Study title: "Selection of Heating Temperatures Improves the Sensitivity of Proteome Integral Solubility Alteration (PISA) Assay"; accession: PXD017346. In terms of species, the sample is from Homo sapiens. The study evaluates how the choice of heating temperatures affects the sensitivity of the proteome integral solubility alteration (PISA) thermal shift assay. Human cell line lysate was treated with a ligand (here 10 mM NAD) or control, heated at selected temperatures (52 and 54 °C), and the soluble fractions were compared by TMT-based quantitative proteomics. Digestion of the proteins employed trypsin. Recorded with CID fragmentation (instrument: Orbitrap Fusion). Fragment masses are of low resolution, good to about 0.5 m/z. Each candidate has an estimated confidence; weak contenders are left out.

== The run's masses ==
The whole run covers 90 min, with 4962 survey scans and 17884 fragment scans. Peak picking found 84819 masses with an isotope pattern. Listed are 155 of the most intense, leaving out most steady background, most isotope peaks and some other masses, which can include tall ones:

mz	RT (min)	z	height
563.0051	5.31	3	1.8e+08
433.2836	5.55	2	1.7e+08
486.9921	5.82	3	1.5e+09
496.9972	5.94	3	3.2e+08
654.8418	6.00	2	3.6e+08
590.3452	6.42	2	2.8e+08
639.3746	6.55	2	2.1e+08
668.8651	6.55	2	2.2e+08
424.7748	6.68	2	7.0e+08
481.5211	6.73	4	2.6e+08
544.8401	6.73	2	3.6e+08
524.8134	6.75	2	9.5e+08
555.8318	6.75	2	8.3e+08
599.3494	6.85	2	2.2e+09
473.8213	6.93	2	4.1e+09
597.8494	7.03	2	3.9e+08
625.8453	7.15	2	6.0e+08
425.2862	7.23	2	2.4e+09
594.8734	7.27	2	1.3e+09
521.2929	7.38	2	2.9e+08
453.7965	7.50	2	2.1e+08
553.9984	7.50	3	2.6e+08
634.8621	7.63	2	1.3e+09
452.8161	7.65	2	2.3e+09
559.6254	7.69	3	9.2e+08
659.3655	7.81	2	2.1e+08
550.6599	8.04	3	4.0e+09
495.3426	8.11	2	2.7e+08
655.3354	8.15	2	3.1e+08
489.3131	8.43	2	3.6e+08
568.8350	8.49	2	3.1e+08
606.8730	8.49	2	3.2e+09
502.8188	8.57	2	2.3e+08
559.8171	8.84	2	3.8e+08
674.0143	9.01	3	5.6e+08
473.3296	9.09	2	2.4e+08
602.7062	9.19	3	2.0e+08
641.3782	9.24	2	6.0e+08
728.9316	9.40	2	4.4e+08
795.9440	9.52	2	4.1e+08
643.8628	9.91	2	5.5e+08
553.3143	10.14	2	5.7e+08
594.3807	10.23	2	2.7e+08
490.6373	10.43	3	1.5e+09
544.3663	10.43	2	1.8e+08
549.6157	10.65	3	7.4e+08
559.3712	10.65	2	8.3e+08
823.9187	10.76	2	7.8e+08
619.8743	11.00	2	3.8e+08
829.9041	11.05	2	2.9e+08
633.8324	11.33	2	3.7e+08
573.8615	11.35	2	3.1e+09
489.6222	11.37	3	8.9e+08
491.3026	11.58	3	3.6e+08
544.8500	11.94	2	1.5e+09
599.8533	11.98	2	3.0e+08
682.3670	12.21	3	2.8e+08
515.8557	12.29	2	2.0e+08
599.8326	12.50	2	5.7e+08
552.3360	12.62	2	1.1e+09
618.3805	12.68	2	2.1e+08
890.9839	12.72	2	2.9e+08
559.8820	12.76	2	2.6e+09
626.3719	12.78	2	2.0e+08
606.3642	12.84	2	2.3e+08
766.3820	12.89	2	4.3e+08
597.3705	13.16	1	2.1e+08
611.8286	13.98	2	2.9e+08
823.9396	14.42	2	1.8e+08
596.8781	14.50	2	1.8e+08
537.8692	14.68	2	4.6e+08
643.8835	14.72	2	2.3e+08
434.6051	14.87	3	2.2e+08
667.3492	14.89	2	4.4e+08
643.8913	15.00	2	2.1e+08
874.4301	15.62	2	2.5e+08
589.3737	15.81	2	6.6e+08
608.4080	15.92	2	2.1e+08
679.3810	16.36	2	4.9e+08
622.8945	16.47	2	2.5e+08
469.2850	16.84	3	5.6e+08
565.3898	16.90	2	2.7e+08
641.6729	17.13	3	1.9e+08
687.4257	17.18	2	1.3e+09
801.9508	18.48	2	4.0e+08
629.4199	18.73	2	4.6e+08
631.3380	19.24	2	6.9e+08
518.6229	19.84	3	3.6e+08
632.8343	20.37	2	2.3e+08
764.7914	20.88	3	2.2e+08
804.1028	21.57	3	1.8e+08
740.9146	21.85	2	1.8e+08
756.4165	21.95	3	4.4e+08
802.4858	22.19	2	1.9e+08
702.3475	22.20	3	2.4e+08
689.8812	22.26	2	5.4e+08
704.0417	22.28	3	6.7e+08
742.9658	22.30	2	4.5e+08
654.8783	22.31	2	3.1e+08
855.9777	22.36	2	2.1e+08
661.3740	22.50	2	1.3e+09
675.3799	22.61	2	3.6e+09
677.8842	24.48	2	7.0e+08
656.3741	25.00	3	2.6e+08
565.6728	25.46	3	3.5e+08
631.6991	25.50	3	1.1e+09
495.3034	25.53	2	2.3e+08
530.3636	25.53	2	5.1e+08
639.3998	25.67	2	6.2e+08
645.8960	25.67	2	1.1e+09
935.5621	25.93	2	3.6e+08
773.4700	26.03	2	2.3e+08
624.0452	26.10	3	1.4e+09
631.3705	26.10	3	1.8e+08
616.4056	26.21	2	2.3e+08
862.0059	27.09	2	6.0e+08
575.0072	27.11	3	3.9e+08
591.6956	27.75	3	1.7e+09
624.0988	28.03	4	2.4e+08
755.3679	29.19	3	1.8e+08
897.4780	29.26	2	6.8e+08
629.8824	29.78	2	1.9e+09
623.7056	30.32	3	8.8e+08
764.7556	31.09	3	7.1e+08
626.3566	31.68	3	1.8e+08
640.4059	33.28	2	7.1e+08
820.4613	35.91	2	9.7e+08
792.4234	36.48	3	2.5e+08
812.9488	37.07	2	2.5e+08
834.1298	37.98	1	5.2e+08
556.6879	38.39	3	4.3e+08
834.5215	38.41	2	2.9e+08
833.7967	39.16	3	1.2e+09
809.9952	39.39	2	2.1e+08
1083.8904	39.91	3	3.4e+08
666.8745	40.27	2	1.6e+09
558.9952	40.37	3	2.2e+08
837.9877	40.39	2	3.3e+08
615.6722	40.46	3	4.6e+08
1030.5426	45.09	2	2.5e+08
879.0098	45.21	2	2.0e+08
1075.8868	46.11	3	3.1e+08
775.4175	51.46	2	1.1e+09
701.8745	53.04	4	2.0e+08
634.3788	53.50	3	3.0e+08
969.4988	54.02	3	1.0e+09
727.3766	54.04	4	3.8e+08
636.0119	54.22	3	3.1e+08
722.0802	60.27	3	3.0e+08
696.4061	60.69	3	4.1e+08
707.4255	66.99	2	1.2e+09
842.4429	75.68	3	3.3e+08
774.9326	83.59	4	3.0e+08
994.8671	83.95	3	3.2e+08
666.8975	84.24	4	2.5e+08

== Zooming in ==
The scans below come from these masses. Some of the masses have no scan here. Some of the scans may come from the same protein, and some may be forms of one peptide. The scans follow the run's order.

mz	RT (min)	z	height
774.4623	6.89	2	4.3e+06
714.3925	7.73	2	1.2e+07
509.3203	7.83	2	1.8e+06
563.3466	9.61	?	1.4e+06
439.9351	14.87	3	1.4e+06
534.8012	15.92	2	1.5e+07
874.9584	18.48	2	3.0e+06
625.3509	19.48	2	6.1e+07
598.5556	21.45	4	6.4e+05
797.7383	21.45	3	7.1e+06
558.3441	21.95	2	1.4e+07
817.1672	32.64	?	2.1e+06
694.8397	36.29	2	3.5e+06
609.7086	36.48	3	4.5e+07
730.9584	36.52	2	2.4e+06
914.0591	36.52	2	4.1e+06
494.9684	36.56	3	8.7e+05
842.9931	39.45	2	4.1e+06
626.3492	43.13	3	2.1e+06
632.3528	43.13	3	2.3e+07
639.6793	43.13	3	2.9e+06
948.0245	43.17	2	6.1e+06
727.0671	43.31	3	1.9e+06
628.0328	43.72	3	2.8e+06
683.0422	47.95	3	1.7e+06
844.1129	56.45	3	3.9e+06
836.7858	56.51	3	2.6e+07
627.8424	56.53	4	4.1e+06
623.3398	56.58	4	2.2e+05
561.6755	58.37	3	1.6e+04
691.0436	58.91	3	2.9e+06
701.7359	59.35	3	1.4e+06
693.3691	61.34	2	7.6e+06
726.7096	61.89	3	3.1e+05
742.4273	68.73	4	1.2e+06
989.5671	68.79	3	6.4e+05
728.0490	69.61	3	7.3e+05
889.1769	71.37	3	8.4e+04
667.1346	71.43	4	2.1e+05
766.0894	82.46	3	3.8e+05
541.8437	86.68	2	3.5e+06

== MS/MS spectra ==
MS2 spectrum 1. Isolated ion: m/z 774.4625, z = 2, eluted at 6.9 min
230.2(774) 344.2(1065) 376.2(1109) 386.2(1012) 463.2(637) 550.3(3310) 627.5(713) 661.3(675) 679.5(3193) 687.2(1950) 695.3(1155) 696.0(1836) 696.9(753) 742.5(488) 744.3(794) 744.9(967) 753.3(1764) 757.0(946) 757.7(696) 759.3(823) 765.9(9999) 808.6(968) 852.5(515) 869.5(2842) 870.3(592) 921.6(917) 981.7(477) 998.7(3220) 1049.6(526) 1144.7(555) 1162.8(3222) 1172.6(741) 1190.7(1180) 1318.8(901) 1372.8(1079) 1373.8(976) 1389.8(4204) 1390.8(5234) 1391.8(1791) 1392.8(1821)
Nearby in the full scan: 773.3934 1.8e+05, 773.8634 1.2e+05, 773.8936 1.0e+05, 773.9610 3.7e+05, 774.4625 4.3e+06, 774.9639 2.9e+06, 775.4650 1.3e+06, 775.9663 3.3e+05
Shortlist:
1. [TMT6plex]-RLQIEESSK[TMT6plex] | 0.99
Protein: General transcription factor IIF subunit 2 (GTF2F2, P13984)
Annotation: 376.2: y1 | 463.2: y2 | 550.3: y3 | 679.5: y4 | 808.6: y5 | 921.6: y6 | 1049.6: y7 | 1162.8: y8 | 386.2: b1 | 627.5: b3 | 869.5: b5 | 998.7: b6 | 1172.6: b8 | 661.3: y4-H2O | 852.5: b5-NH3 | 981.7: b6-NH3 | 765.9: precursor-H2O(2+) | 870.3: b5 iso1

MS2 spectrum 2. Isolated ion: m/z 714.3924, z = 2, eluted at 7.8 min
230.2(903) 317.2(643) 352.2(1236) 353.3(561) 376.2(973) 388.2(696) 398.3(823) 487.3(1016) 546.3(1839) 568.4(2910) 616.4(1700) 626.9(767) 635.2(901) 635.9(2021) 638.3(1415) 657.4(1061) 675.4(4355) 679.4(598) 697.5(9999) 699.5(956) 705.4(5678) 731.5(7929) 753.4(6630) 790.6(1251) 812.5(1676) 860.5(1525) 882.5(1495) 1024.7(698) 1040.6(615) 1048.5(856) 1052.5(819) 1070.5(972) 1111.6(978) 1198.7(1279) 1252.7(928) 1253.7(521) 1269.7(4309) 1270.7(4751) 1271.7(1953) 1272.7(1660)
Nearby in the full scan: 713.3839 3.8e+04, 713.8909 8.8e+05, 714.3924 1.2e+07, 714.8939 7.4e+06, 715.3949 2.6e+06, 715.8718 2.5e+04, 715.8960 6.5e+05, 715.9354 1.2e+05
Shortlist:
1. [TMT6plex]-SAVEDEGLK[TMT6plex] with a sodium ion in place of a proton (+21.982 Da); the site is not settled | 0.90
Protein: Heat shock 70 kDa protein 1A (HSPA1A, P0DMV8)
Annotation: 376.2: y1 | 546.3: y3 | 697.5: y4 | 812.5: y5 | 1040.6: y7 | 1111.6: y8 | 317.2: b1 | 388.2: b2 | 487.3: b3 | 616.4: b4 | 731.5: b5 | 882.5: b6 | 1052.5: b8 | 679.4: y4-H2O | 705.4: precursor-H2O(2+)

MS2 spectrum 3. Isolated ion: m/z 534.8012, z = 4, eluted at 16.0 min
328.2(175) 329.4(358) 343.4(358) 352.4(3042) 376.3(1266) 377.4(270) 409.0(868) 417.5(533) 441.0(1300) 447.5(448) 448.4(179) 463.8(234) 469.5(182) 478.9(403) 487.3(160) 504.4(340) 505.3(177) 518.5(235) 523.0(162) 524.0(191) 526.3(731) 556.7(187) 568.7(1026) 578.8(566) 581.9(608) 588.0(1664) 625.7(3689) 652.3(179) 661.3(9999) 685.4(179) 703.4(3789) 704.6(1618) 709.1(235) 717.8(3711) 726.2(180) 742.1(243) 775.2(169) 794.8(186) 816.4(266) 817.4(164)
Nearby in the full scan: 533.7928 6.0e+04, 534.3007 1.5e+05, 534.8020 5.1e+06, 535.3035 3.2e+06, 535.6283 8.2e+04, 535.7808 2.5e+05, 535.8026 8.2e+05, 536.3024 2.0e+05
Shortlist:
1. [TMT6plex]-QASIQHIQNAIDT[Dehydrated]EK[TMT6plex] | 0.70
2. [TMT6plex]-QASIQHIQNAIDTE[Dehydrated]K[TMT6plex] | 0.10
3. [TMT6plex]-QASIQHIQNAID[Dehydrated]TEK[TMT6plex] | 0.05
Protein: ATP synthase peripheral stalk subunit b, mitochondrial (ATP5PB, P24539)
Annotation (best match): 376.3: y1 | 703.4: y4 | 352.4: y4(2+) | 409.0: y5(2+) | 504.4: b7(2+) | 568.7: b8(2+) | 625.7: b9(2+) | 661.3: b10(2+) | 717.8: b11(2+) | 377.4: y1 iso1 | 704.6: y4 iso1

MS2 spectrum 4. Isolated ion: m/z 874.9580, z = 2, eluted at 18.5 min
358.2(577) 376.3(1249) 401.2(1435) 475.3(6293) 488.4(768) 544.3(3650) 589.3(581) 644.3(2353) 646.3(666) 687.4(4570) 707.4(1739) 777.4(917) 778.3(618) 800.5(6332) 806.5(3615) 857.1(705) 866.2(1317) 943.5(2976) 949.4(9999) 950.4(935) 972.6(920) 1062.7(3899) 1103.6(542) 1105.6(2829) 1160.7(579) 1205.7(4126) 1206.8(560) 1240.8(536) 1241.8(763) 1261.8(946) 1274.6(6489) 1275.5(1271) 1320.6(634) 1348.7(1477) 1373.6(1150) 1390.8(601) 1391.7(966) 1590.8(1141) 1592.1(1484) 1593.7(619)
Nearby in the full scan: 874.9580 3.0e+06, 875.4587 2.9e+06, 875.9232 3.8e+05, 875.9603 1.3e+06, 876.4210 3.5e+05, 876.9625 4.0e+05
Shortlist:
1. [TMT6plex]-EETGMGDIPDVK[TMT6plex] | 0.99
Protein: Volume-regulated anion channel subunit LRRC8E (LRRC8E, Q6NSJ5)
Annotation: 376.3: y1 | 475.3: y2 | 687.4: y4 | 800.5: y5 | 972.6: y7 | 1103.6: y8 | 1160.7: y9 | 1261.8: y10 | 1390.8: y11 | 488.4: b2 | 589.3: b3 | 646.3: b4 | 777.4: b5 | 949.4: b7 | 1062.7: b8 | 1274.6: b10 | 1373.6: b11 | 358.2: y1-H2O | 866.2: precursor-H2O(2+) | 950.4: b7 iso1 | 1275.5: b10 iso1

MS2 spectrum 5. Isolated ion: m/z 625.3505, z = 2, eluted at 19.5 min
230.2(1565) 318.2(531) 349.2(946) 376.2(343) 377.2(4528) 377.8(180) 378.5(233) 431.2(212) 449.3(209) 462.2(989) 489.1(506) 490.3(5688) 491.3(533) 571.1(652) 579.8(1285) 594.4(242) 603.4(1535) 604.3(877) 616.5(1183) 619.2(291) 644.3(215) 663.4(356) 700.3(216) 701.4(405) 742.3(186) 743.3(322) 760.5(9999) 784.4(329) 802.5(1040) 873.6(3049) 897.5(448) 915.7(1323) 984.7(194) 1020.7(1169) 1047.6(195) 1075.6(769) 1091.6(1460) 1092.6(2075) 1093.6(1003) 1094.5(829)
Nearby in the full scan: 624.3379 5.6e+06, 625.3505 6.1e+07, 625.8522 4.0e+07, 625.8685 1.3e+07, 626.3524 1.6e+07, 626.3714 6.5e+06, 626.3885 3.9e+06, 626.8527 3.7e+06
Shortlist:
1. [TMT6plex]-FLPGGTLC[Carbamidomethyl]R | 0.99
Protein: Disintegrin and metalloproteinase domain-containing protein 9 (ADAM9, Q13443)
Annotation: 663.4: y6 | 760.5: y7 | 873.6: y8 | 377.2: b1 | 490.3: b2 | 644.3: b4 | 701.4: b5 | 802.5: b6 | 915.7: b7 | 1075.6: b8 | 318.2: y2-NH3 | 431.2: y3-NH3 | 742.3: y7-H2O | 743.3: y7-NH3 | 784.4: b6-H2O | 897.5: b7-H2O | 349.2: a1 | 462.2: a2 | 616.5: precursor-H2O(2+) | 491.3: b2 iso1

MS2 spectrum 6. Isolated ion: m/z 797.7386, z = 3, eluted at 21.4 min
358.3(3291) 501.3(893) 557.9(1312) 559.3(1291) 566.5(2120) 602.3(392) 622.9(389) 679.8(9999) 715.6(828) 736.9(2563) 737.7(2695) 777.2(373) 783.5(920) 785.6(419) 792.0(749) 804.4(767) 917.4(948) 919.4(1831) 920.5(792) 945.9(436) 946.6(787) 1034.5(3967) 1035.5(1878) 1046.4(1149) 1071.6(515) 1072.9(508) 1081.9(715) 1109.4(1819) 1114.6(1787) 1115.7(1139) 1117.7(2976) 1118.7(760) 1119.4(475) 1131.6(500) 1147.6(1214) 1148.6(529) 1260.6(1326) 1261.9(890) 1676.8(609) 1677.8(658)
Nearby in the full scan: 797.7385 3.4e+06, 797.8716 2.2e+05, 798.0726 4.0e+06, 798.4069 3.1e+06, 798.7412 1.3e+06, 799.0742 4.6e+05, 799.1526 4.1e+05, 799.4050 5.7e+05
Shortlist:
1. [TMT6plex]-AAETSDDDLIPFGDRPTVSR | 0.99
Protein: Roquin-1 (RC3H1, Q5TC82)
Annotation: 559.3: y5 | 358.3: y6(2+) | 1131.6: y10 | 566.5: y10(2+) | 622.9: y11(2+) | 736.9: y13(2+) | 945.9: y17(2+) | 1046.4: y19(2+) | 501.3: b3 | 602.3: b4 | 804.4: b6 | 919.4: b7 | 1147.6: b9 | 1260.6: b10 | 1676.8: b14 | 917.4: b15(2+) | 1109.4: b19(2+) | 1114.6: y10-NH3 | 785.6: y14-H2O(2+) | 679.8: y12(2+) or b11(2+) | 1034.5: b8 or y9 | 792.0: precursor-H2O(3+) | 920.5: b7 iso1 | 1115.7: y10-NH3 iso1 | 1148.6: b9 iso1 | 1677.8: b14 iso1

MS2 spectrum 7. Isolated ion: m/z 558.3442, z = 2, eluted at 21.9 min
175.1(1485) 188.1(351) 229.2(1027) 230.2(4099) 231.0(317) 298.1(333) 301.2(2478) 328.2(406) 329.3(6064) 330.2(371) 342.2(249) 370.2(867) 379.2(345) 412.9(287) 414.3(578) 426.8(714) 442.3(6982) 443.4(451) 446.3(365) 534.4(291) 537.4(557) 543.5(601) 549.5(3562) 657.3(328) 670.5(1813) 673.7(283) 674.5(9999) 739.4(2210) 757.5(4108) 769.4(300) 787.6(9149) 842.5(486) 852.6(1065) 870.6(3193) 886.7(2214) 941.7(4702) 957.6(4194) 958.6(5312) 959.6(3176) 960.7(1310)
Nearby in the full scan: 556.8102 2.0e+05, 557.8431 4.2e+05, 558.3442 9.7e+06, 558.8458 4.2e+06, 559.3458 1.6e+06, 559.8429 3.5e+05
Shortlist:
1. [TMT6plex]-VLPMSIAR | 0.85
2. [TMT6plex]-VIPMSLAR | 0.15
Protein: Tyrosine-protein phosphatase non-receptor type 12 (PTPN12, Q05209) (or a close relative)
Annotation (best match): 175.1: y1 | 446.3: y4 | 674.5: y6 | 787.6: y7 | 329.3: b1 | 442.3: b2 | 670.5: b4 | 757.5: b5 | 870.6: b6 | 941.7: b7 | 229.2: y2-NH3 | 342.2: y3-NH3 | 739.4: b5-H2O | 852.6: b6-H2O | 301.2: a1 | 414.3: a2 | 842.5: a6 | 549.5: precursor-H2O(2+) | 443.4: b2 iso1

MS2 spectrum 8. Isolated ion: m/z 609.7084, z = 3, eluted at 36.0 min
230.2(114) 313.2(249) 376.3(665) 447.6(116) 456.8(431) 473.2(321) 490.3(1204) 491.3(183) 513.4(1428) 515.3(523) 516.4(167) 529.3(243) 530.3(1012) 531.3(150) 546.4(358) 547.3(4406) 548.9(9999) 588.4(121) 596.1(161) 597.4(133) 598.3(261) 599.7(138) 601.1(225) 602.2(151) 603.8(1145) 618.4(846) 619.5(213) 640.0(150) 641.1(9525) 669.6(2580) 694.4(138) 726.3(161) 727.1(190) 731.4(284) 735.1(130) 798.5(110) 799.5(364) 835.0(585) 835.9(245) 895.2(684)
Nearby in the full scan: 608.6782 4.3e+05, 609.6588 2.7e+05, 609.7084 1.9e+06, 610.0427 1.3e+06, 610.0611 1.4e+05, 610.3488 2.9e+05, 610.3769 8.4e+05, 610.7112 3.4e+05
Shortlist:
1. [TMT6plex]-QASPSIVIALAGNK[TMT6plex] | 0.99
Protein: Ras-related protein Rab-5B (RAB5B, P61020)
Annotation: 376.3: y1 | 490.3: y2 | 547.3: y3 | 618.4: y4 | 731.4: y5 | 456.8: b7(2+) | 513.4: b8(2+) | 548.9: b9(2+) | 641.1: b11(2+) | 669.6: b12(2+) | 473.2: y2-NH3 | 529.3: y3-H2O | 530.3: y3-NH3 | 603.8: precursor-H2O(3+) | 491.3: y2 iso1 | 531.3: y3-NH3 iso1 | 619.5: y4 iso1

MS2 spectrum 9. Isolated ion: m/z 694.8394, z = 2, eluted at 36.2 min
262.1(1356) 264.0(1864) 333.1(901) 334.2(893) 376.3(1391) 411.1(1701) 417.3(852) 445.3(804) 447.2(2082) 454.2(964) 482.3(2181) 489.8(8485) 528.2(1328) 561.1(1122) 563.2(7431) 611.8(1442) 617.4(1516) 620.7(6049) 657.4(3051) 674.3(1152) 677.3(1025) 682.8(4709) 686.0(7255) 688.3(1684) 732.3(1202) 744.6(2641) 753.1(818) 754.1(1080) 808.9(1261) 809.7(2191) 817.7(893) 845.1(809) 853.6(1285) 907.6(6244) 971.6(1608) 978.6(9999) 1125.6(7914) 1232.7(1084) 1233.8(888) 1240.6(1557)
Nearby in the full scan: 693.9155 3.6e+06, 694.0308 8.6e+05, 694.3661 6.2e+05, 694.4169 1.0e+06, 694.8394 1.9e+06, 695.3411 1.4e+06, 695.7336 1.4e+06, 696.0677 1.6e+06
Shortlist:
1. [TMT6plex]-NALESYAFNM | 0.99
Protein: Heat shock 70 kDa protein 1A (HSPA1A, P0DMV8) (or a close relative)
Annotation: 264.0: y2 | 411.1: y3 | 482.3: y4 | 732.3: y6 | 528.2: b3 | 657.4: b4 | 744.6: b5 | 907.6: b6 | 978.6: b7 | 1125.6: b8 | 686.0: precursor-H2O(2+)

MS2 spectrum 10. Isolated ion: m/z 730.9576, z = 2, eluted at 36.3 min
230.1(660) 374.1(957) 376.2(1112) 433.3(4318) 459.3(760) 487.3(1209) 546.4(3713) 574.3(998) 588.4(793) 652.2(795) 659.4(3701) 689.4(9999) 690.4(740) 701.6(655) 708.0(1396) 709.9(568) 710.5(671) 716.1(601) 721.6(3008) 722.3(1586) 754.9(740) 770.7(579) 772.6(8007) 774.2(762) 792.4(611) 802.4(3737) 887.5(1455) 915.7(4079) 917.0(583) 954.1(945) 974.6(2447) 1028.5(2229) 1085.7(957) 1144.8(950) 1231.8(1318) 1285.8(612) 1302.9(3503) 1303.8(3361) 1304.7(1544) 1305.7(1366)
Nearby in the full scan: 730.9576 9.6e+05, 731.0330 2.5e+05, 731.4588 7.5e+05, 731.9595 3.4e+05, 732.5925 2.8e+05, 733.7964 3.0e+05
Shortlist:
1. [TMT6plex]-SGLSDIILGK[TMT6plex] | 0.99
Protein: Epidermal growth factor receptor substrate 15-like 1 (EPS15L1, Q9UBC2)
Annotation: 376.2: y1 | 433.3: y2 | 546.4: y3 | 659.4: y4 | 772.6: y5 | 887.5: y6 | 974.6: y7 | 1144.8: y9 | 374.1: b2 | 487.3: b3 | 574.3: b4 | 689.4: b5 | 802.4: b6 | 915.7: b7 | 1028.5: b8 | 1085.7: b9 | 459.3: a3 | 721.6: precursor-H2O(2+) | 690.4: b5 iso1

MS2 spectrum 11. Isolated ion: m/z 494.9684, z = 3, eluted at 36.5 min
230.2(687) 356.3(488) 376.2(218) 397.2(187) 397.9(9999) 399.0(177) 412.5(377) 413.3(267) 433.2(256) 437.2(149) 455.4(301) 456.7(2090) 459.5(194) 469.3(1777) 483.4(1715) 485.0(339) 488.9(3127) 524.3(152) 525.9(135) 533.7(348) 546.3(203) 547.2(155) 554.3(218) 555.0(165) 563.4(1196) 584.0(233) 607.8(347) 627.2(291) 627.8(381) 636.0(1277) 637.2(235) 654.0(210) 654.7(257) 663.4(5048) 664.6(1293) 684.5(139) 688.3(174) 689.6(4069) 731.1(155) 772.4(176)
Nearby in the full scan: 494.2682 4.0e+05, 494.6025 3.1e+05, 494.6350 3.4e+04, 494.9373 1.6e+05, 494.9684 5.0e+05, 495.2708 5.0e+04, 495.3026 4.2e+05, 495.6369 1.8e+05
Shortlist:
1. [TMT6plex]-SGLSDIILGK[TMT6plex] plus a sodium ion in place of a proton (+21.982 Da), site not determined | 0.40
2. none of these | 0.60
Protein: Epidermal growth factor receptor substrate 15-like 1 (EPS15L1, Q9UBC2), if the peptide is right
Annotation: 376.2: y1 | 433.2: y2 | 455.4: y6(2+) | 584.0: y9(2+) | 554.3: b9(2+) | 469.3: b7(2+) or b3-H2O | 488.9: precursor-H2O(3+)

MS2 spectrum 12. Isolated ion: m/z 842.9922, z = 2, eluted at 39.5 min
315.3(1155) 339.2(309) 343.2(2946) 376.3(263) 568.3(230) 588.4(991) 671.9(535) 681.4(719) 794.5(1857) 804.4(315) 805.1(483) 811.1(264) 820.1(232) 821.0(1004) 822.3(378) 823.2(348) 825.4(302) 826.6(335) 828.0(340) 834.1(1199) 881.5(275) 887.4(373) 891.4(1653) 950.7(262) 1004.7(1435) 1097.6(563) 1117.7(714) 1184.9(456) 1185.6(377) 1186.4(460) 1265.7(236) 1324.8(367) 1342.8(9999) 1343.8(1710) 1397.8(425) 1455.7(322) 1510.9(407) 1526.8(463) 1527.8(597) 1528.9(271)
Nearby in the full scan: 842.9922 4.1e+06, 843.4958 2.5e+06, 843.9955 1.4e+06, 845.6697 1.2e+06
Shortlist:
1. [TMT6plex]-LPQLLSSESVNLR | 0.99
Protein: Interferon-related developmental regulator 2 (IFRD2, Q12894)
Annotation: 588.4: y5 | 804.4: y7 | 891.4: y8 | 1004.7: y9 | 1117.7: y10 | 1342.8: y12 | 671.9: y12(2+) | 343.2: b1 | 568.3: b3 | 681.4: b4 | 794.5: b5 | 881.5: b6 | 1097.6: b8 | 1184.9: b9 | 1397.8: b11 | 1510.9: b12 | 1324.8: y12-H2O | 950.7: b7-H2O | 1265.7: b10-H2O | 315.3: a1 | 834.1: precursor-H2O(2+) | 1343.8: y12 iso1

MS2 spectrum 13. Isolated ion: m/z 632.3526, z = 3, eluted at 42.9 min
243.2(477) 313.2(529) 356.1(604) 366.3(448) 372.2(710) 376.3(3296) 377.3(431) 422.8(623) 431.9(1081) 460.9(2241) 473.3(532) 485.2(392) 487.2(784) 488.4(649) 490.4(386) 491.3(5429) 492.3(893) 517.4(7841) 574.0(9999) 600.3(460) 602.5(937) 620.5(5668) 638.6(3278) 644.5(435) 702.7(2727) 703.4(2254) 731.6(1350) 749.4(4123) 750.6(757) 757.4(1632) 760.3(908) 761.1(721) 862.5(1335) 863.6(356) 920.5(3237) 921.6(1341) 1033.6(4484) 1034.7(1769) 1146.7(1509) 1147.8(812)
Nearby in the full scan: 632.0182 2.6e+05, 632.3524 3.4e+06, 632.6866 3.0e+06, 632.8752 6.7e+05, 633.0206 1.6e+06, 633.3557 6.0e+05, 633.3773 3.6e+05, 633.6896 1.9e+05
Shortlist:
1. [TMT6plex]-EGEVLYIIEEDK[TMT6plex] | 0.99
Protein: Formin-binding protein 1-like (FNBP1L, Q5T0N5)
Annotation: 376.3: y1 | 491.3: y2 | 620.5: y3 | 749.4: y4 | 862.5: y5 | 431.9: y5(2+) | 644.5: b4 | 757.4: b5 | 920.5: b6 | 460.9: b6(2+) | 1033.6: b7 | 1146.7: b8 | 574.0: b8(2+) | 638.6: b9(2+) | 702.7: b10(2+) | 473.3: y2-H2O | 731.6: y10-H2O(2+) | 517.4: b7(2+) or a3 | 377.3: y1 iso1 | 492.3: y2 iso1 | 750.6: y4 iso1 | 863.6: y5 iso1 | 921.6: b6 iso1 | 1034.7: b7 iso1 | 1147.8: b8 iso1

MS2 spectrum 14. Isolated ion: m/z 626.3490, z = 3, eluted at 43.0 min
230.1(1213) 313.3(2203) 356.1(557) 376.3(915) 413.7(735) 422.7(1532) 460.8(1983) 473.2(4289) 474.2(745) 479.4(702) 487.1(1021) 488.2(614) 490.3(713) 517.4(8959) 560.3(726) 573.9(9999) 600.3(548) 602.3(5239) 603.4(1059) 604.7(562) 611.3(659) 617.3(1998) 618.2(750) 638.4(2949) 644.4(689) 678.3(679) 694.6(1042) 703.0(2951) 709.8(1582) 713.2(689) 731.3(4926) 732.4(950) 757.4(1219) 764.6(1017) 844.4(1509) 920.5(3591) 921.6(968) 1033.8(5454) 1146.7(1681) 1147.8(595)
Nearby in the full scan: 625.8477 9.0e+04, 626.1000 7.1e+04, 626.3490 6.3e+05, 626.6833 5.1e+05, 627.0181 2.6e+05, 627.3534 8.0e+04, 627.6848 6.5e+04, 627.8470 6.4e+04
Relative to scan 13, this peptide measures about 18.01 Da lighter. The peaks in common include scan 13's b5, b6, b6(2+), b8, b8(2+), b9(2+), b10(2+) and y1. Shifted by that mass, divided by the ion's charge: that scan's y2 to 473.2, y3 to 602.3, y4 to 731.3, y5 to 844.4, y5(2+) to 422.7.
Shortlist:
1. [TMT6plex]-EGEVLYIIEED[Dehydrated]K[TMT6plex] | 0.90
Protein: Formin-binding protein 1-like (FNBP1L, Q5T0N5)
Annotation: 376.3: y1 | 473.2: y2 | 602.3: y3 | 731.3: y4 | 844.4: y5 | 422.7: y5(2+) | 479.4: y6(2+) | 617.3: y8(2+) | 644.4: b4 | 757.4: b5 | 920.5: b6 | 460.8: b6(2+) | 517.4: b7(2+) | 1146.7: b8 | 573.9: b8(2+) | 638.4: b9(2+) | 703.0: b10(2+) | 474.2: y2 iso1 | 603.4: y3 iso1 | 732.4: y4 iso1 | 921.6: b6 iso1 | 1147.8: b8 iso1

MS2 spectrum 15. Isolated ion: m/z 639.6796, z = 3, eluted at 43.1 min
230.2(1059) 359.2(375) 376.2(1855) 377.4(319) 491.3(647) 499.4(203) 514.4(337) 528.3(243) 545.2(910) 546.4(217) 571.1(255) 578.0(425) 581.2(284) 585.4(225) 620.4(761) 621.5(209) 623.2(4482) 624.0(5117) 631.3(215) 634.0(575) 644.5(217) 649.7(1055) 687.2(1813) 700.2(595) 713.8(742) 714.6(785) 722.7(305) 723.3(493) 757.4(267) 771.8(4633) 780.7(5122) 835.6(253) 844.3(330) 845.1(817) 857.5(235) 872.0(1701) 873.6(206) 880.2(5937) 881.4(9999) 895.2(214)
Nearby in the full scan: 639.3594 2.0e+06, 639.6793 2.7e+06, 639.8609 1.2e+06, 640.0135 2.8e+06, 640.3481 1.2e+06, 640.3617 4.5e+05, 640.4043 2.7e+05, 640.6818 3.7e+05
Relative to scan 13, the neutral mass is about 21.98 Da heavier. Recurring here: scan 13's b5, y1, y2 and y3. Moved by the same mass, divided by the ion's charge: scan 13's b9(2+) to 649.7, b10(2+) to 713.8.
Shortlist:
1. [TMT6plex]-EGEVLYIIEEDK[TMT6plex] with a sodium ion in place of a proton (+21.982 Da); the site is not settled | 0.90
Protein: Formin-binding protein 1-like (FNBP1L, Q5T0N5)
Annotation: 376.2: y1 | 491.3: y2 | 620.4: y3 | 499.4: y6(2+) | 687.2: y9(2+) | 359.2: b1 | 545.2: b3 | 757.4: b5 | 649.7: b9(2+) | 713.8: b10(2+) | 771.8: b11(2+) | 377.4: y1 iso1 | 546.4: b3 iso1 | 621.5: y3 iso1

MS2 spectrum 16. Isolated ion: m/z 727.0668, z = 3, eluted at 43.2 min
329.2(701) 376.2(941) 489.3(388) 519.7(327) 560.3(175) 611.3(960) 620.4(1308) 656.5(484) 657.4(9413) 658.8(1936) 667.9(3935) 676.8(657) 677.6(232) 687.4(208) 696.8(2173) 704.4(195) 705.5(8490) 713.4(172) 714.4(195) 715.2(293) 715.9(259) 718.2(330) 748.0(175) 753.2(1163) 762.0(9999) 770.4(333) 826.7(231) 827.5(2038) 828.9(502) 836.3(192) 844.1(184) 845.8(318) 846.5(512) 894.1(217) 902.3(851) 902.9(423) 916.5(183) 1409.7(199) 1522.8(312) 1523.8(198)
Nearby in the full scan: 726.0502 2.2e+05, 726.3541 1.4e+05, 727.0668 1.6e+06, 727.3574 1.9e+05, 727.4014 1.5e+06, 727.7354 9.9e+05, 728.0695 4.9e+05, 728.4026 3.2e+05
Shortlist:
1. [TMT6plex]-AMTSSEMANSLGLPALK[TMT6plex] | 0.99
Protein: ADP-ribosylation factor-like protein 1 (ARL1, P40616)
Annotation: 376.2: y1 | 489.3: y2 | 560.3: y3 | 657.4: y4 | 329.2: y4(2+) | 770.4: y5 | 827.5: y6 | 620.4: b4 | 836.3: b6 | 519.7: b8(2+) | 676.8: b11(2+) | 1409.7: b12 | 705.5: b12(2+) | 1522.8: b13 | 762.0: b13(2+) | 845.8: b15(2+) | 902.3: b16(2+) | 611.3: b10-H2O(2+) | 667.9: b11-H2O(2+) | 696.8: b12-H2O(2+) or b12-NH3(2+) | 753.2: b13-H2O(2+) or b13-NH3(2+) | 1523.8: b13 iso1

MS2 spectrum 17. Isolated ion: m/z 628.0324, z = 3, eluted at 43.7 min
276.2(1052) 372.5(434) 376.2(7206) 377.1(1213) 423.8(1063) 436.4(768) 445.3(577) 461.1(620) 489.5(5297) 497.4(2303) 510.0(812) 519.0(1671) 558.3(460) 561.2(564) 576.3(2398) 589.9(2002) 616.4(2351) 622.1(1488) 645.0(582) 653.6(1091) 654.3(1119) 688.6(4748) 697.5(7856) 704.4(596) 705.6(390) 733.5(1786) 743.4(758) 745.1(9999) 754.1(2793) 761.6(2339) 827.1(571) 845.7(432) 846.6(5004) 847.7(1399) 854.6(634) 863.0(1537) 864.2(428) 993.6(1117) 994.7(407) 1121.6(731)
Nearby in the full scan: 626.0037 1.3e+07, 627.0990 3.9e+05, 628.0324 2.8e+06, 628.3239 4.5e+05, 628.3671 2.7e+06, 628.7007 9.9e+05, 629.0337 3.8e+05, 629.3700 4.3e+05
Shortlist:
1. [TMT6plex]-AFDGIIFQGQSLK[TMT6plex] | 0.99
Protein: Splicing factor U2AF 65 kDa subunit (U2AF2, P26368)
Annotation: 376.2: y1 | 489.5: y2 | 704.4: y4 | 761.6: y5 | 445.3: y6(2+) | 519.0: y7(2+) | 733.5: b5 | 846.6: b6 | 423.8: b6(2+) | 993.6: b7 | 497.4: b7(2+) | 1121.6: b8 | 561.2: b8(2+) | 589.9: b9(2+) | 654.3: b10(2+) | 697.5: b11(2+) | 754.1: b12(2+) | 743.4: y5-H2O | 436.4: y6-H2O(2+) | 510.0: y7-H2O(2+) | 645.0: b10-H2O(2+) | 688.6: b11-H2O(2+) | 745.1: b12-H2O(2+) | 622.1: precursor-H2O(3+) | 377.1: y1 iso1 | 847.7: b6 iso1 | 994.7: b7 iso1

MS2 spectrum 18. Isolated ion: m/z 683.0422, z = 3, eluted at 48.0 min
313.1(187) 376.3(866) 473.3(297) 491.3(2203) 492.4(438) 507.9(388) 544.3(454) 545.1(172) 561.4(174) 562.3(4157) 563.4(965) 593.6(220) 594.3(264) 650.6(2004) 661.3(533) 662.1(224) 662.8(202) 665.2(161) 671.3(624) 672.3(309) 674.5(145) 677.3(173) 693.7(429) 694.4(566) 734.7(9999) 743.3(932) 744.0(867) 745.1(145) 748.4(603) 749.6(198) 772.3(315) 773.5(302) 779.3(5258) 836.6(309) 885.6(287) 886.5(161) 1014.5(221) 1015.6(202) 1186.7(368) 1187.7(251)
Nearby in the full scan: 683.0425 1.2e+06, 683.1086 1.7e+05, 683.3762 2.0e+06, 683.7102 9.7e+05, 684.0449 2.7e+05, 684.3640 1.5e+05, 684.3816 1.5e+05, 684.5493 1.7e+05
Shortlist:
1. [TMT6plex]-LDGAWLEGDLSVADK[TMT6plex] | 0.99
Protein: Protein AHNAK2 (AHNAK2, Q8IVF2)
Annotation: 376.3: y1 | 491.3: y2 | 562.3: y3 | 661.3: y4 | 748.4: y5 | 772.3: b5 | 885.6: b6 | 1014.5: b7 | 507.9: b7(2+) | 1186.7: b9 | 650.6: b10(2+) | 743.3: b12(2+) | 779.3: b13(2+) | 836.6: b14(2+) | 473.3: y2-H2O | 544.3: y3-H2O | 734.7: b12-H2O(2+) | 492.4: y2 iso1 | 545.1: y3-H2O iso1 | 563.4: y3 iso1 | 749.6: y5 iso1 | 886.5: b6 iso1 | 1187.7: b9 iso1

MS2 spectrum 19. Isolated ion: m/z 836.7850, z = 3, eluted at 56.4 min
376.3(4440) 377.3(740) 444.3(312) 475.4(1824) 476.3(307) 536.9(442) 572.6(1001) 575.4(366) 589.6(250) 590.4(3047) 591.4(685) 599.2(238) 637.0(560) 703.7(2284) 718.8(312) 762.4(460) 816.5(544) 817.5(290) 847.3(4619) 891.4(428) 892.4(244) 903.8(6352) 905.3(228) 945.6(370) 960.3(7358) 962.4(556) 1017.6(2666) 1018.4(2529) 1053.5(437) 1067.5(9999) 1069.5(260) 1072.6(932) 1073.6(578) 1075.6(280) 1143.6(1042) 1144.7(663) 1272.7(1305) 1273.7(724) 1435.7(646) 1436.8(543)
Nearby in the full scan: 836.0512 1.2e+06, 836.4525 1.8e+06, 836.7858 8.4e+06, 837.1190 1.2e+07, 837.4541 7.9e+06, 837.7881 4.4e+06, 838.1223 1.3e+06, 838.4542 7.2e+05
Shortlist:
1. [TMT6plex]-DVMQQQLAEYQELLDVK[TMT6plex] | 0.99
Protein: Lamin-B2 (LMNB2, Q03252)
Annotation: 376.3: y1 | 475.4: y2 | 590.4: y3 | 816.5: y5 | 945.6: y6 | 444.3: b2 | 575.4: b3 | 1072.6: b7 | 1143.6: b8 | 572.6: b8(2+) | 1272.7: b9 | 637.0: b9(2+) | 1435.7: b10 | 847.3: b12(2+) | 960.3: b14(2+) | 1017.6: b15(2+) | 1067.5: b16(2+) | 903.8: y13(2+) or b13(2+) | 377.3: y1 iso1 | 476.3: y2 iso1 | 591.4: y3 iso1 | 817.5: y5 iso1 | 1144.7: b8 iso1 | 1273.7: b9 iso1

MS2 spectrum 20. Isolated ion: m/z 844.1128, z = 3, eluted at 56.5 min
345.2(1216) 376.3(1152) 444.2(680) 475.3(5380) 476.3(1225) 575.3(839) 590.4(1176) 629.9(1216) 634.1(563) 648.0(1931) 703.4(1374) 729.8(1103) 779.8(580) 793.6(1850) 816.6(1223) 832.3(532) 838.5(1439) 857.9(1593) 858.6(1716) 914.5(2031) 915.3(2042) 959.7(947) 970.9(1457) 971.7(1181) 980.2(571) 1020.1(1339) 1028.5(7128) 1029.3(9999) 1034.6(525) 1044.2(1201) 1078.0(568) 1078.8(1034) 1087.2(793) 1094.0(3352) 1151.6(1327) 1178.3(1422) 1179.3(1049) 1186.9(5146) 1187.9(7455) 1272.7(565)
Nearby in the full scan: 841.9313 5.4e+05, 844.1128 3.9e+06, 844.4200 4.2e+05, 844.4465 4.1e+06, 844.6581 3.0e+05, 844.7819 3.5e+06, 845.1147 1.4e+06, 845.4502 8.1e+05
Shortlist: no reliable match

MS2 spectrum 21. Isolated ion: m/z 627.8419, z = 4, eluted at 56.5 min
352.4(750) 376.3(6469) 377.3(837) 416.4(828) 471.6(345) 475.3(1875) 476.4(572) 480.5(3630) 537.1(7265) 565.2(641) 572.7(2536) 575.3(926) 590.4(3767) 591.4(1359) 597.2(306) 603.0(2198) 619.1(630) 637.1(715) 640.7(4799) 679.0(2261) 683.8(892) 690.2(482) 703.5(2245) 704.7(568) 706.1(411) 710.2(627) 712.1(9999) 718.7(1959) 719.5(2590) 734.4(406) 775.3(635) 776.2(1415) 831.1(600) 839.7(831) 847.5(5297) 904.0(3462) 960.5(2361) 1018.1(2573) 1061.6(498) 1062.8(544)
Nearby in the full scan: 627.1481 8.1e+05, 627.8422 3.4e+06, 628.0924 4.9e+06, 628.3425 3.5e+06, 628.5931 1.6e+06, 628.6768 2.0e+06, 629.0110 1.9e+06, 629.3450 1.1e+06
Same neutral mass as scan 19, at another charge and at about the same time. Shared peaks include scan 19's b3, b8(2+), b9(2+), y1, y2 and y3.
Shortlist:
1. [TMT6plex]-DVMQQQLAEYQELLDVK[TMT6plex] | 0.99
Protein: Lamin-B2 (LMNB2, Q03252)
Annotation: 376.3: y1 | 475.3: y2 | 590.4: y3 | 703.5: y4 | 619.1: y8(2+) | 683.8: y9(2+) | 839.7: y12(2+) | 575.3: b3 | 480.5: b6(2+) | 572.7: b8(2+) | 637.1: b9(2+) | 718.7: b10(2+) or y10(2+) | 377.3: y1 iso1 | 476.4: y2 iso1 | 591.4: y3 iso1

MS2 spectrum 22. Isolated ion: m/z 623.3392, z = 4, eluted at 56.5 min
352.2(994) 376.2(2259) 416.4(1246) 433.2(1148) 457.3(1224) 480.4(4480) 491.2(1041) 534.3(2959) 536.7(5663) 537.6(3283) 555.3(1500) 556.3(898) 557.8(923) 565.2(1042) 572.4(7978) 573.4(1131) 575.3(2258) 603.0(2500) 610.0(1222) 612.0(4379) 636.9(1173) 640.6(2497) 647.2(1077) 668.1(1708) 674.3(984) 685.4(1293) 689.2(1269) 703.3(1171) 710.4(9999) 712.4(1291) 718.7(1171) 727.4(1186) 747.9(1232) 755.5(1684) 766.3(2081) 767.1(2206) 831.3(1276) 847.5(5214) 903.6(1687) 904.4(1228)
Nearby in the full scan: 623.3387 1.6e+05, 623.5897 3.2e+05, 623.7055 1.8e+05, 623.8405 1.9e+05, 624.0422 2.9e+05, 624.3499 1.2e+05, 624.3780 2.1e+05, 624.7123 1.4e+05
Shortlist: none found

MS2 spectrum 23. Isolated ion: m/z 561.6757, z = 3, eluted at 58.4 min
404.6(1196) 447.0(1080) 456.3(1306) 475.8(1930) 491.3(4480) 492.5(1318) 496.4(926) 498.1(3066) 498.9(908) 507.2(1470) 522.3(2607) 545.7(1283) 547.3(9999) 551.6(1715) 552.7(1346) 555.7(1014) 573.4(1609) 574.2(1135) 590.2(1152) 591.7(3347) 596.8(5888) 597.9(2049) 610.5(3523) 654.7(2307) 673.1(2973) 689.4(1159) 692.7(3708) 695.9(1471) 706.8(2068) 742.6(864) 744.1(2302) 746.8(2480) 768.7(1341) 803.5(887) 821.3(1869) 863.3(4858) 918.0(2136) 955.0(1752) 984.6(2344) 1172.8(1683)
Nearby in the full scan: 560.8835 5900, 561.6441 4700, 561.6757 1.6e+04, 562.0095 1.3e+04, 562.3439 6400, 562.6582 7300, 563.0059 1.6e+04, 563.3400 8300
Shortlist:
1. [TMT6plex]-YVELFIVVDK[TMT6plex] | 0.95
Protein: Disintegrin and metalloproteinase domain-containing protein 9 (ADAM9, Q13443)
Annotation: 491.3: y2 | 590.2: y3 | 689.4: y4 | 475.8: y6(2+) | 498.1: b6(2+) | 547.3: b7(2+) | 654.7: b9(2+) | 573.4: y3-NH3 | 596.8: b8(2+) or y8(2+) | 555.7: precursor-H2O(3+)

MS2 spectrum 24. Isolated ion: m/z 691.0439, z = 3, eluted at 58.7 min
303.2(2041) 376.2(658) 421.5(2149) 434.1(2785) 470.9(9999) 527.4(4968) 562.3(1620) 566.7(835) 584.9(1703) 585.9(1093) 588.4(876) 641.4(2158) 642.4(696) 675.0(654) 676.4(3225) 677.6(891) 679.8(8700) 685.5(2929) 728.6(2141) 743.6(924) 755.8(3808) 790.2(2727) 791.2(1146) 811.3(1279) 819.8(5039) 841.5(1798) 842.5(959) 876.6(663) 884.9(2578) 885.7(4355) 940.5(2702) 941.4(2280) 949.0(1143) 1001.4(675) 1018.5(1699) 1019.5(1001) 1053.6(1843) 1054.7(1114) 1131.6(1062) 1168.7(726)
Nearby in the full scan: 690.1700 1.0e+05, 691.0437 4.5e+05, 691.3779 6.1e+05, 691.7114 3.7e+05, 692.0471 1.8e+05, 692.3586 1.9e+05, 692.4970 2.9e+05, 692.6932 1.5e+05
Shortlist:
1. [TMT6plex]-GELAQLVIDLNNQMQR | 0.99
Protein: Autophagy-related protein 16-1 (ATG16L1, Q676U5)
Annotation: 303.2: y2 | 434.1: y3 | 562.3: y4 | 676.4: y5 | 790.2: y6 | 1018.5: y8 | 1131.6: y9 | 566.7: y9(2+) | 728.6: b5 | 841.5: b6 | 421.5: b6(2+) | 940.5: b7 | 470.9: b7(2+) | 1053.6: b8 | 527.4: b8(2+) | 1168.7: b9 | 584.9: b9(2+) | 641.4: b10(2+) | 755.8: b12(2+) | 819.8: b13(2+) | 884.9: b14(2+) | 949.0: b15(2+) | 1001.4: y8-NH3 | 677.6: y5 iso1 | 791.2: y6 iso1 | 842.5: b6 iso1 | 1019.5: y8 iso1 | 1054.7: b8 iso1

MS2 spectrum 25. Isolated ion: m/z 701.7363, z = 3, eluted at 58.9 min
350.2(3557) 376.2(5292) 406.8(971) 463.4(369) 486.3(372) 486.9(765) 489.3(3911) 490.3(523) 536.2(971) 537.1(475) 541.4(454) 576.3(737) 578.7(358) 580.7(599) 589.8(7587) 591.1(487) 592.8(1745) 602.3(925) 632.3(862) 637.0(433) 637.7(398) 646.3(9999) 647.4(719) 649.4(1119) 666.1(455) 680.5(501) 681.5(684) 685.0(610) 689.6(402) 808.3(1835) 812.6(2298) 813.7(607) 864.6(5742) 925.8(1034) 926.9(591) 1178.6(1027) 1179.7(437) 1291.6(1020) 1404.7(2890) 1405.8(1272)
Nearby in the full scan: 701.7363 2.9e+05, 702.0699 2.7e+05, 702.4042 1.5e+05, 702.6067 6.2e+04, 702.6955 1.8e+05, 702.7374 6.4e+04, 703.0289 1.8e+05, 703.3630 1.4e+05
Shortlist:
1. [TMT6plex]-FTLWGLETIPGPDAK[TMT6plex] | 0.60
2. none of these | 0.40
Protein: Ribonuclease H2 subunit C (RNASEH2C, Q8TDP1), if the peptide is right
Annotation: 376.2: y1 | 578.7: y9(2+) | 589.8: b8(2+) | 646.3: b9(2+) | 637.0: b9-H2O(2+)

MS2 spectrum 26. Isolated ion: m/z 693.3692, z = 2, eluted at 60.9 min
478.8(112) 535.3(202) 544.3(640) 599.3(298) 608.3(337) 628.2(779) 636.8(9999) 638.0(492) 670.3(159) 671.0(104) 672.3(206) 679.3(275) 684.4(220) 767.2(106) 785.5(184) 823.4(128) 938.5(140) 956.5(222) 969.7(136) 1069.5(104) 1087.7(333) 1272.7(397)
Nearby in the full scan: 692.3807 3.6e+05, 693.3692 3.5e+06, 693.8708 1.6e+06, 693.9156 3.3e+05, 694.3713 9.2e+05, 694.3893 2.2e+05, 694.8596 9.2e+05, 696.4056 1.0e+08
Shortlist:
1. [TMT6plex]-SEPQNLGGAAGR | 0.55
2. none of these | 0.45
Protein: Ras-related protein Rab-5B (RAB5B, P61020), if the peptide is right
Annotation: 535.3: y11(2+) | 785.5: b5 | 938.5: b7-NH3 | 684.4: precursor-H2O(2+)

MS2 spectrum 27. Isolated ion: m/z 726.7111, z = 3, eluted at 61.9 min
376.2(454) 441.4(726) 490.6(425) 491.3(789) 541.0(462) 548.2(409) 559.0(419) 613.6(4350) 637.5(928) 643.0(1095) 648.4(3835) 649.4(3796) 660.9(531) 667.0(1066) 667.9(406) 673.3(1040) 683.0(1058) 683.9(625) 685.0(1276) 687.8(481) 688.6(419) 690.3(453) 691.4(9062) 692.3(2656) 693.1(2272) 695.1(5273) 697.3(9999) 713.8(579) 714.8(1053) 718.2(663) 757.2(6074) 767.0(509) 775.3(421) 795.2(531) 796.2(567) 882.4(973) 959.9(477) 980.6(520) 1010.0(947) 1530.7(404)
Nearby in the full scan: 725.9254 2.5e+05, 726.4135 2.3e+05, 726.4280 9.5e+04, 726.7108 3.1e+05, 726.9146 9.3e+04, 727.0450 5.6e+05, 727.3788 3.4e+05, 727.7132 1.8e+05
Shortlist:
1. [TMT6plex]-SPQLILVNMASFPEC[Carbamidomethyl]TAA | 0.60
2. none of these | 0.40
Protein: Ribosome-recycling factor, mitochondrial (MRRF, Q96E11), if the peptide is right
Annotation: 648.4: y6 | 795.2: y7 | 882.4: y8 | 980.6: b7 | 613.6: b9(2+) | 1530.7: b12 | 1010.0: b16(2+) | 637.5: b4-H2O | 757.2: b12-H2O(2+)

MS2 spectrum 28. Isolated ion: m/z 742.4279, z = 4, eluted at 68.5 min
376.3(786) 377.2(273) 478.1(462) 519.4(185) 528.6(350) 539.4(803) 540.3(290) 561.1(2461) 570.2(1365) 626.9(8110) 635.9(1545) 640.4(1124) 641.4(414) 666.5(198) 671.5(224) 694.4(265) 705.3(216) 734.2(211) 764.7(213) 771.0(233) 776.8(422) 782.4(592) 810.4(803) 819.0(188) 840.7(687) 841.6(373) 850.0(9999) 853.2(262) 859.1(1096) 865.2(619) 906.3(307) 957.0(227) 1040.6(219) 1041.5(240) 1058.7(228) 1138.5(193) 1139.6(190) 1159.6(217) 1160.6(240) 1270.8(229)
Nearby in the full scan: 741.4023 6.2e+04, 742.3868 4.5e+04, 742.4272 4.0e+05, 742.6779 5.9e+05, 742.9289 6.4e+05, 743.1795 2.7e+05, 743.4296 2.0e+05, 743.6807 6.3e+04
Shortlist:
1. [TMT6plex]-LQVGEVVTTIPTIGFNVETVTYK[TMT6plex] | 0.90
Protein: ADP-ribosylation factor-like protein 1 (ARL1, P40616)
Annotation: 376.3: y1 | 539.4: y2 | 640.4: y3 | 906.3: y14(2+) | 635.9: b10(2+) | 377.2: y1 iso1 | 540.3: y2 iso1 | 641.4: y3 iso1

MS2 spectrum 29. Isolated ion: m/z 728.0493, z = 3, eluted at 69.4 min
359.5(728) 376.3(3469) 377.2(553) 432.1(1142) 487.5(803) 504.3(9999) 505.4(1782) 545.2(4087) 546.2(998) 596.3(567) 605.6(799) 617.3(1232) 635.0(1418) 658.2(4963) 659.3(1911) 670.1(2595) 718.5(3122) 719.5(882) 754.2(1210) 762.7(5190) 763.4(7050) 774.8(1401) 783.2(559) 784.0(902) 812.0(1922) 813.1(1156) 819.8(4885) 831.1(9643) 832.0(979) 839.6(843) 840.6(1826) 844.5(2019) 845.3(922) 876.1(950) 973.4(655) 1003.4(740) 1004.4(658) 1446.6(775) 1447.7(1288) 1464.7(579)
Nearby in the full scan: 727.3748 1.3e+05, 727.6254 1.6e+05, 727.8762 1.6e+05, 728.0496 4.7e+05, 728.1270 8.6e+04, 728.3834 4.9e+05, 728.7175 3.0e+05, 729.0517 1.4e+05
Shortlist:
1. [Acetyl]-MEELIWEQYTVTLQK[TMT6plex] | 0.99
Protein: Tight junction protein 2 (TJP2, Q9UDY2)
Annotation: 376.3: y1 | 504.3: y2 | 617.3: y3 | 718.5: y4 | 605.6: y8(2+) | 670.1: y9(2+) | 762.7: y10(2+) | 819.8: y11(2+) | 876.1: y12(2+) | 432.1: b3 | 545.2: b4 | 658.2: b5 | 844.5: b6 | 973.4: b7 | 487.5: b7(2+) | 1464.7: b11 | 783.2: b12(2+) | 596.3: y8-H2O(2+) | 754.2: y10-H2O(2+) | 1446.6: b11-H2O | 1447.7: b11-NH3 | 831.1: b13-H2O(2+) | 774.8: b12-H2O(2+) or b12-NH3(2+) | 377.2: y1 iso1 | 505.4: y2 iso1 | 546.2: b4 iso1 | 659.3: b5 iso1 | 719.5: y4 iso1 | 845.3: b6 iso1

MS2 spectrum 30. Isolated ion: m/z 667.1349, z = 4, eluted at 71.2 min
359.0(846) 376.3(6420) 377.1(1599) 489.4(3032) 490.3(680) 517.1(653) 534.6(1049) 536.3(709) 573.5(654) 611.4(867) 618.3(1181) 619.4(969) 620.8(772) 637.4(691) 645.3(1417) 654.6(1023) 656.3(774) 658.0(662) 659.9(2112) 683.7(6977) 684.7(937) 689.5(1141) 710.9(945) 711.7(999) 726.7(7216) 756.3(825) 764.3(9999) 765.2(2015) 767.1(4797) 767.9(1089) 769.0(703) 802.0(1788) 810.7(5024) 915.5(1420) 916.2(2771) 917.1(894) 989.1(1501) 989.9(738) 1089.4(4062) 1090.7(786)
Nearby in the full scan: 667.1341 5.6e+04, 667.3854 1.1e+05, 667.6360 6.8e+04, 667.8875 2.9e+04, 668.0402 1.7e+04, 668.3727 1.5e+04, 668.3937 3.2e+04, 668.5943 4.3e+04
Shortlist:
1. [TMT6plex]-RPFSQC[Carbamidomethyl]LSTIISPLFAELK[TMT6plex] | 0.90
Protein: Serine/threonine-protein kinase 24 (STK24, Q9Y6E0)
Annotation: 376.3: y1 | 489.4: y2 | 618.3: y3 | 689.5: y4 | 767.1: b11(2+) | 810.7: b12(2+) | 915.5: b14(2+) | 989.1: b15(2+) | 1089.4: b17(2+) | 1090.7: a7 | 645.3: b9-NH3(2+) or b9-H2O(2+) | 377.1: y1 iso1 | 490.3: y2 iso1

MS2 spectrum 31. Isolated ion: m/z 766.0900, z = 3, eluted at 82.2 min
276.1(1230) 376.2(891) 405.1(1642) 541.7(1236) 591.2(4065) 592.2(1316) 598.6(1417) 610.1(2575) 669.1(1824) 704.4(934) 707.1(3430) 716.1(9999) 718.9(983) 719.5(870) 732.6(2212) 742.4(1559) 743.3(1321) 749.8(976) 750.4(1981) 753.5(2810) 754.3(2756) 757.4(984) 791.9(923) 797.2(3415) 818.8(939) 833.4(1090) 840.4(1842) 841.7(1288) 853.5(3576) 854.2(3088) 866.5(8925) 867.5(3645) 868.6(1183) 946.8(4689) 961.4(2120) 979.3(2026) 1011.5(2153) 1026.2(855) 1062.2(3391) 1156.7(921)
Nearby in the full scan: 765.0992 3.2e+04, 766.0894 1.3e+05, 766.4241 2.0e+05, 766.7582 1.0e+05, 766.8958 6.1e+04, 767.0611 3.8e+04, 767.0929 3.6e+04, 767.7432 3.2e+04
Shortlist:
1. [TMT6plex]-EAPLLLPSWVQELWETR | 0.99
Protein: Neuropeptide W (NPW, Q8N729)
Annotation: 276.1: y2 | 405.1: y3 | 591.2: y4 | 704.4: y5 | 833.4: y6 | 961.4: y7 | 716.1: y11(2+) | 753.5: b5 | 866.5: b6 | 732.6: b11(2+) | 797.2: b12(2+) | 853.5: b13(2+) | 946.8: b14(2+) | 1011.5: b15(2+) | 592.2: y4 iso1 | 867.5: b6 iso1

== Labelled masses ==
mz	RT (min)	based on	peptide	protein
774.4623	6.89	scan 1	[TMT6plex]-RLQIEESSK[TMT6plex]	GTF2F2
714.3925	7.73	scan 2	[TMT6plex]-SAVEDEGLK[TMT6plex] with a sodium ion in place of a proton (+21.982 Da) (unlocalised)	HSPA1A
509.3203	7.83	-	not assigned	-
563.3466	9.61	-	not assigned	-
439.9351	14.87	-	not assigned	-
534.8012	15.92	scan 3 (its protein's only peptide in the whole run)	[TMT6plex]-QASIQHIQNAIDT[Dehydrated]EK[TMT6plex] (site uncertain)	ATP5PB (rests on one peptide)
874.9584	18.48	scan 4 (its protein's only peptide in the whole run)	[TMT6plex]-EETGMGDIPDVK[TMT6plex]	LRRC8E (rests on one peptide)
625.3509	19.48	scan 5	[TMT6plex]-FLPGGTLC[Carbamidomethyl]R	ADAM9
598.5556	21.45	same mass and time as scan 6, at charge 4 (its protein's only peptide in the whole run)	[TMT6plex]-AAETSDDDLIPFGDRPTVSR	RC3H1 (rests on one peptide)
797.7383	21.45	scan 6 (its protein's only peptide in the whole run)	[TMT6plex]-AAETSDDDLIPFGDRPTVSR	RC3H1 (rests on one peptide)
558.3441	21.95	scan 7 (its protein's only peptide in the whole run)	[TMT6plex]-VLPMSIAR	PTPN12 (or a close relative) (rests on one peptide)
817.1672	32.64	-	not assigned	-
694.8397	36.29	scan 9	[TMT6plex]-NALESYAFNM	HSPA1A (or a close relative)
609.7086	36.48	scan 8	[TMT6plex]-QASPSIVIALAGNK[TMT6plex]	RAB5B
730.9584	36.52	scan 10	[TMT6plex]-SGLSDIILGK[TMT6plex]	EPS15L1
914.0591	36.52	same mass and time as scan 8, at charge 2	[TMT6plex]-QASPSIVIALAGNK[TMT6plex]	RAB5B
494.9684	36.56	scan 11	[TMT6plex]-SGLSDIILGK[TMT6plex] and a sodium ion in place of a proton (+21.982 Da), position not fixed by the fragments (only a guess)	EPS15L1, if the peptide is right
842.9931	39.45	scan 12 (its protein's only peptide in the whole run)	[TMT6plex]-LPQLLSSESVNLR	IFRD2 (rests on one peptide)
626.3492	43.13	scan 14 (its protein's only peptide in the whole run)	[TMT6plex]-EGEVLYIIEED[Dehydrated]K[TMT6plex]	FNBP1L (rests on one peptide)
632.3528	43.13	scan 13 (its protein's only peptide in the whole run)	[TMT6plex]-EGEVLYIIEEDK[TMT6plex]	FNBP1L (rests on one peptide)
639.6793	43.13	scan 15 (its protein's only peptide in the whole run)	[TMT6plex]-EGEVLYIIEEDK[TMT6plex] and a sodium ion in place of a proton (+21.982 Da), position not fixed by the fragments	FNBP1L (rests on one peptide)
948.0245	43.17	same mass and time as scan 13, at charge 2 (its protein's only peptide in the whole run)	[TMT6plex]-EGEVLYIIEEDK[TMT6plex]	FNBP1L (rests on one peptide)
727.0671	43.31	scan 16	[TMT6plex]-AMTSSEMANSLGLPALK[TMT6plex]	ARL1
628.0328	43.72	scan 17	[TMT6plex]-AFDGIIFQGQSLK[TMT6plex]	U2AF2
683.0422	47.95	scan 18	[TMT6plex]-LDGAWLEGDLSVADK[TMT6plex]	AHNAK2
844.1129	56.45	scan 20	not assigned	-
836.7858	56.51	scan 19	[TMT6plex]-DVMQQQLAEYQELLDVK[TMT6plex]	LMNB2
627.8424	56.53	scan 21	[TMT6plex]-DVMQQQLAEYQELLDVK[TMT6plex]	LMNB2
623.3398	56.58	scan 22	not assigned	-
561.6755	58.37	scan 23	[TMT6plex]-YVELFIVVDK[TMT6plex]	ADAM9
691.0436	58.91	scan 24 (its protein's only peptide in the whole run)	[TMT6plex]-GELAQLVIDLNNQMQR	ATG16L1 (rests on one peptide)
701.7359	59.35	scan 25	[TMT6plex]-FTLWGLETIPGPDAK[TMT6plex] (uncertain)	RNASEH2C, if the peptide is right
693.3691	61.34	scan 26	[TMT6plex]-SEPQNLGGAAGR (uncertain)	RAB5B, if the peptide is right
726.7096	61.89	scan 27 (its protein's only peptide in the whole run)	[TMT6plex]-SPQLILVNMASFPEC[Carbamidomethyl]TAA (uncertain)	MRRF, if the peptide is right (rests on one peptide)
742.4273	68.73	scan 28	[TMT6plex]-LQVGEVVTTIPTIGFNVETVTYK[TMT6plex]	ARL1
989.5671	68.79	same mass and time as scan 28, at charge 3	[TMT6plex]-LQVGEVVTTIPTIGFNVETVTYK[TMT6plex]	ARL1
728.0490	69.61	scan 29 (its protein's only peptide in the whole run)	[Acetyl]-MEELIWEQYTVTLQK[TMT6plex]	TJP2 (rests on one peptide)
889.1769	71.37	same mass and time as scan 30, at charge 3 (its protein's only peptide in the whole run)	[TMT6plex]-RPFSQC[Carbamidomethyl]LSTIISPLFAELK[TMT6plex]	STK24 (rests on one peptide)
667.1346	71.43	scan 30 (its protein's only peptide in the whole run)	[TMT6plex]-RPFSQC[Carbamidomethyl]LSTIISPLFAELK[TMT6plex]	STK24 (rests on one peptide)
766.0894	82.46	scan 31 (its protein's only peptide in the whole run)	[TMT6plex]-EAPLLLPSWVQELWETR	NPW (rests on one peptide)
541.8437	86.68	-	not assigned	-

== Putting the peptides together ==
- Scans 2 and 9: 2 peptides of Heat shock 70 kDa protein 1A (HSPA1A, P0DMV8). These scans cover residues 540-549 and 551-559 of its 641 residues. 1 of the peptides could also come from a close relative.
- Scans 5 and 23: 2 peptides of Disintegrin and metalloproteinase domain-containing protein 9 (ADAM9, Q13443). These scans cover residues 213-222 and 466-474 of its 819 residues.
- Scans 16 and 28: 2 peptides of ADP-ribosylation factor-like protein 1 (ARL1, P40616). These scans cover residues 37-59 and 133-149 of its 181 residues.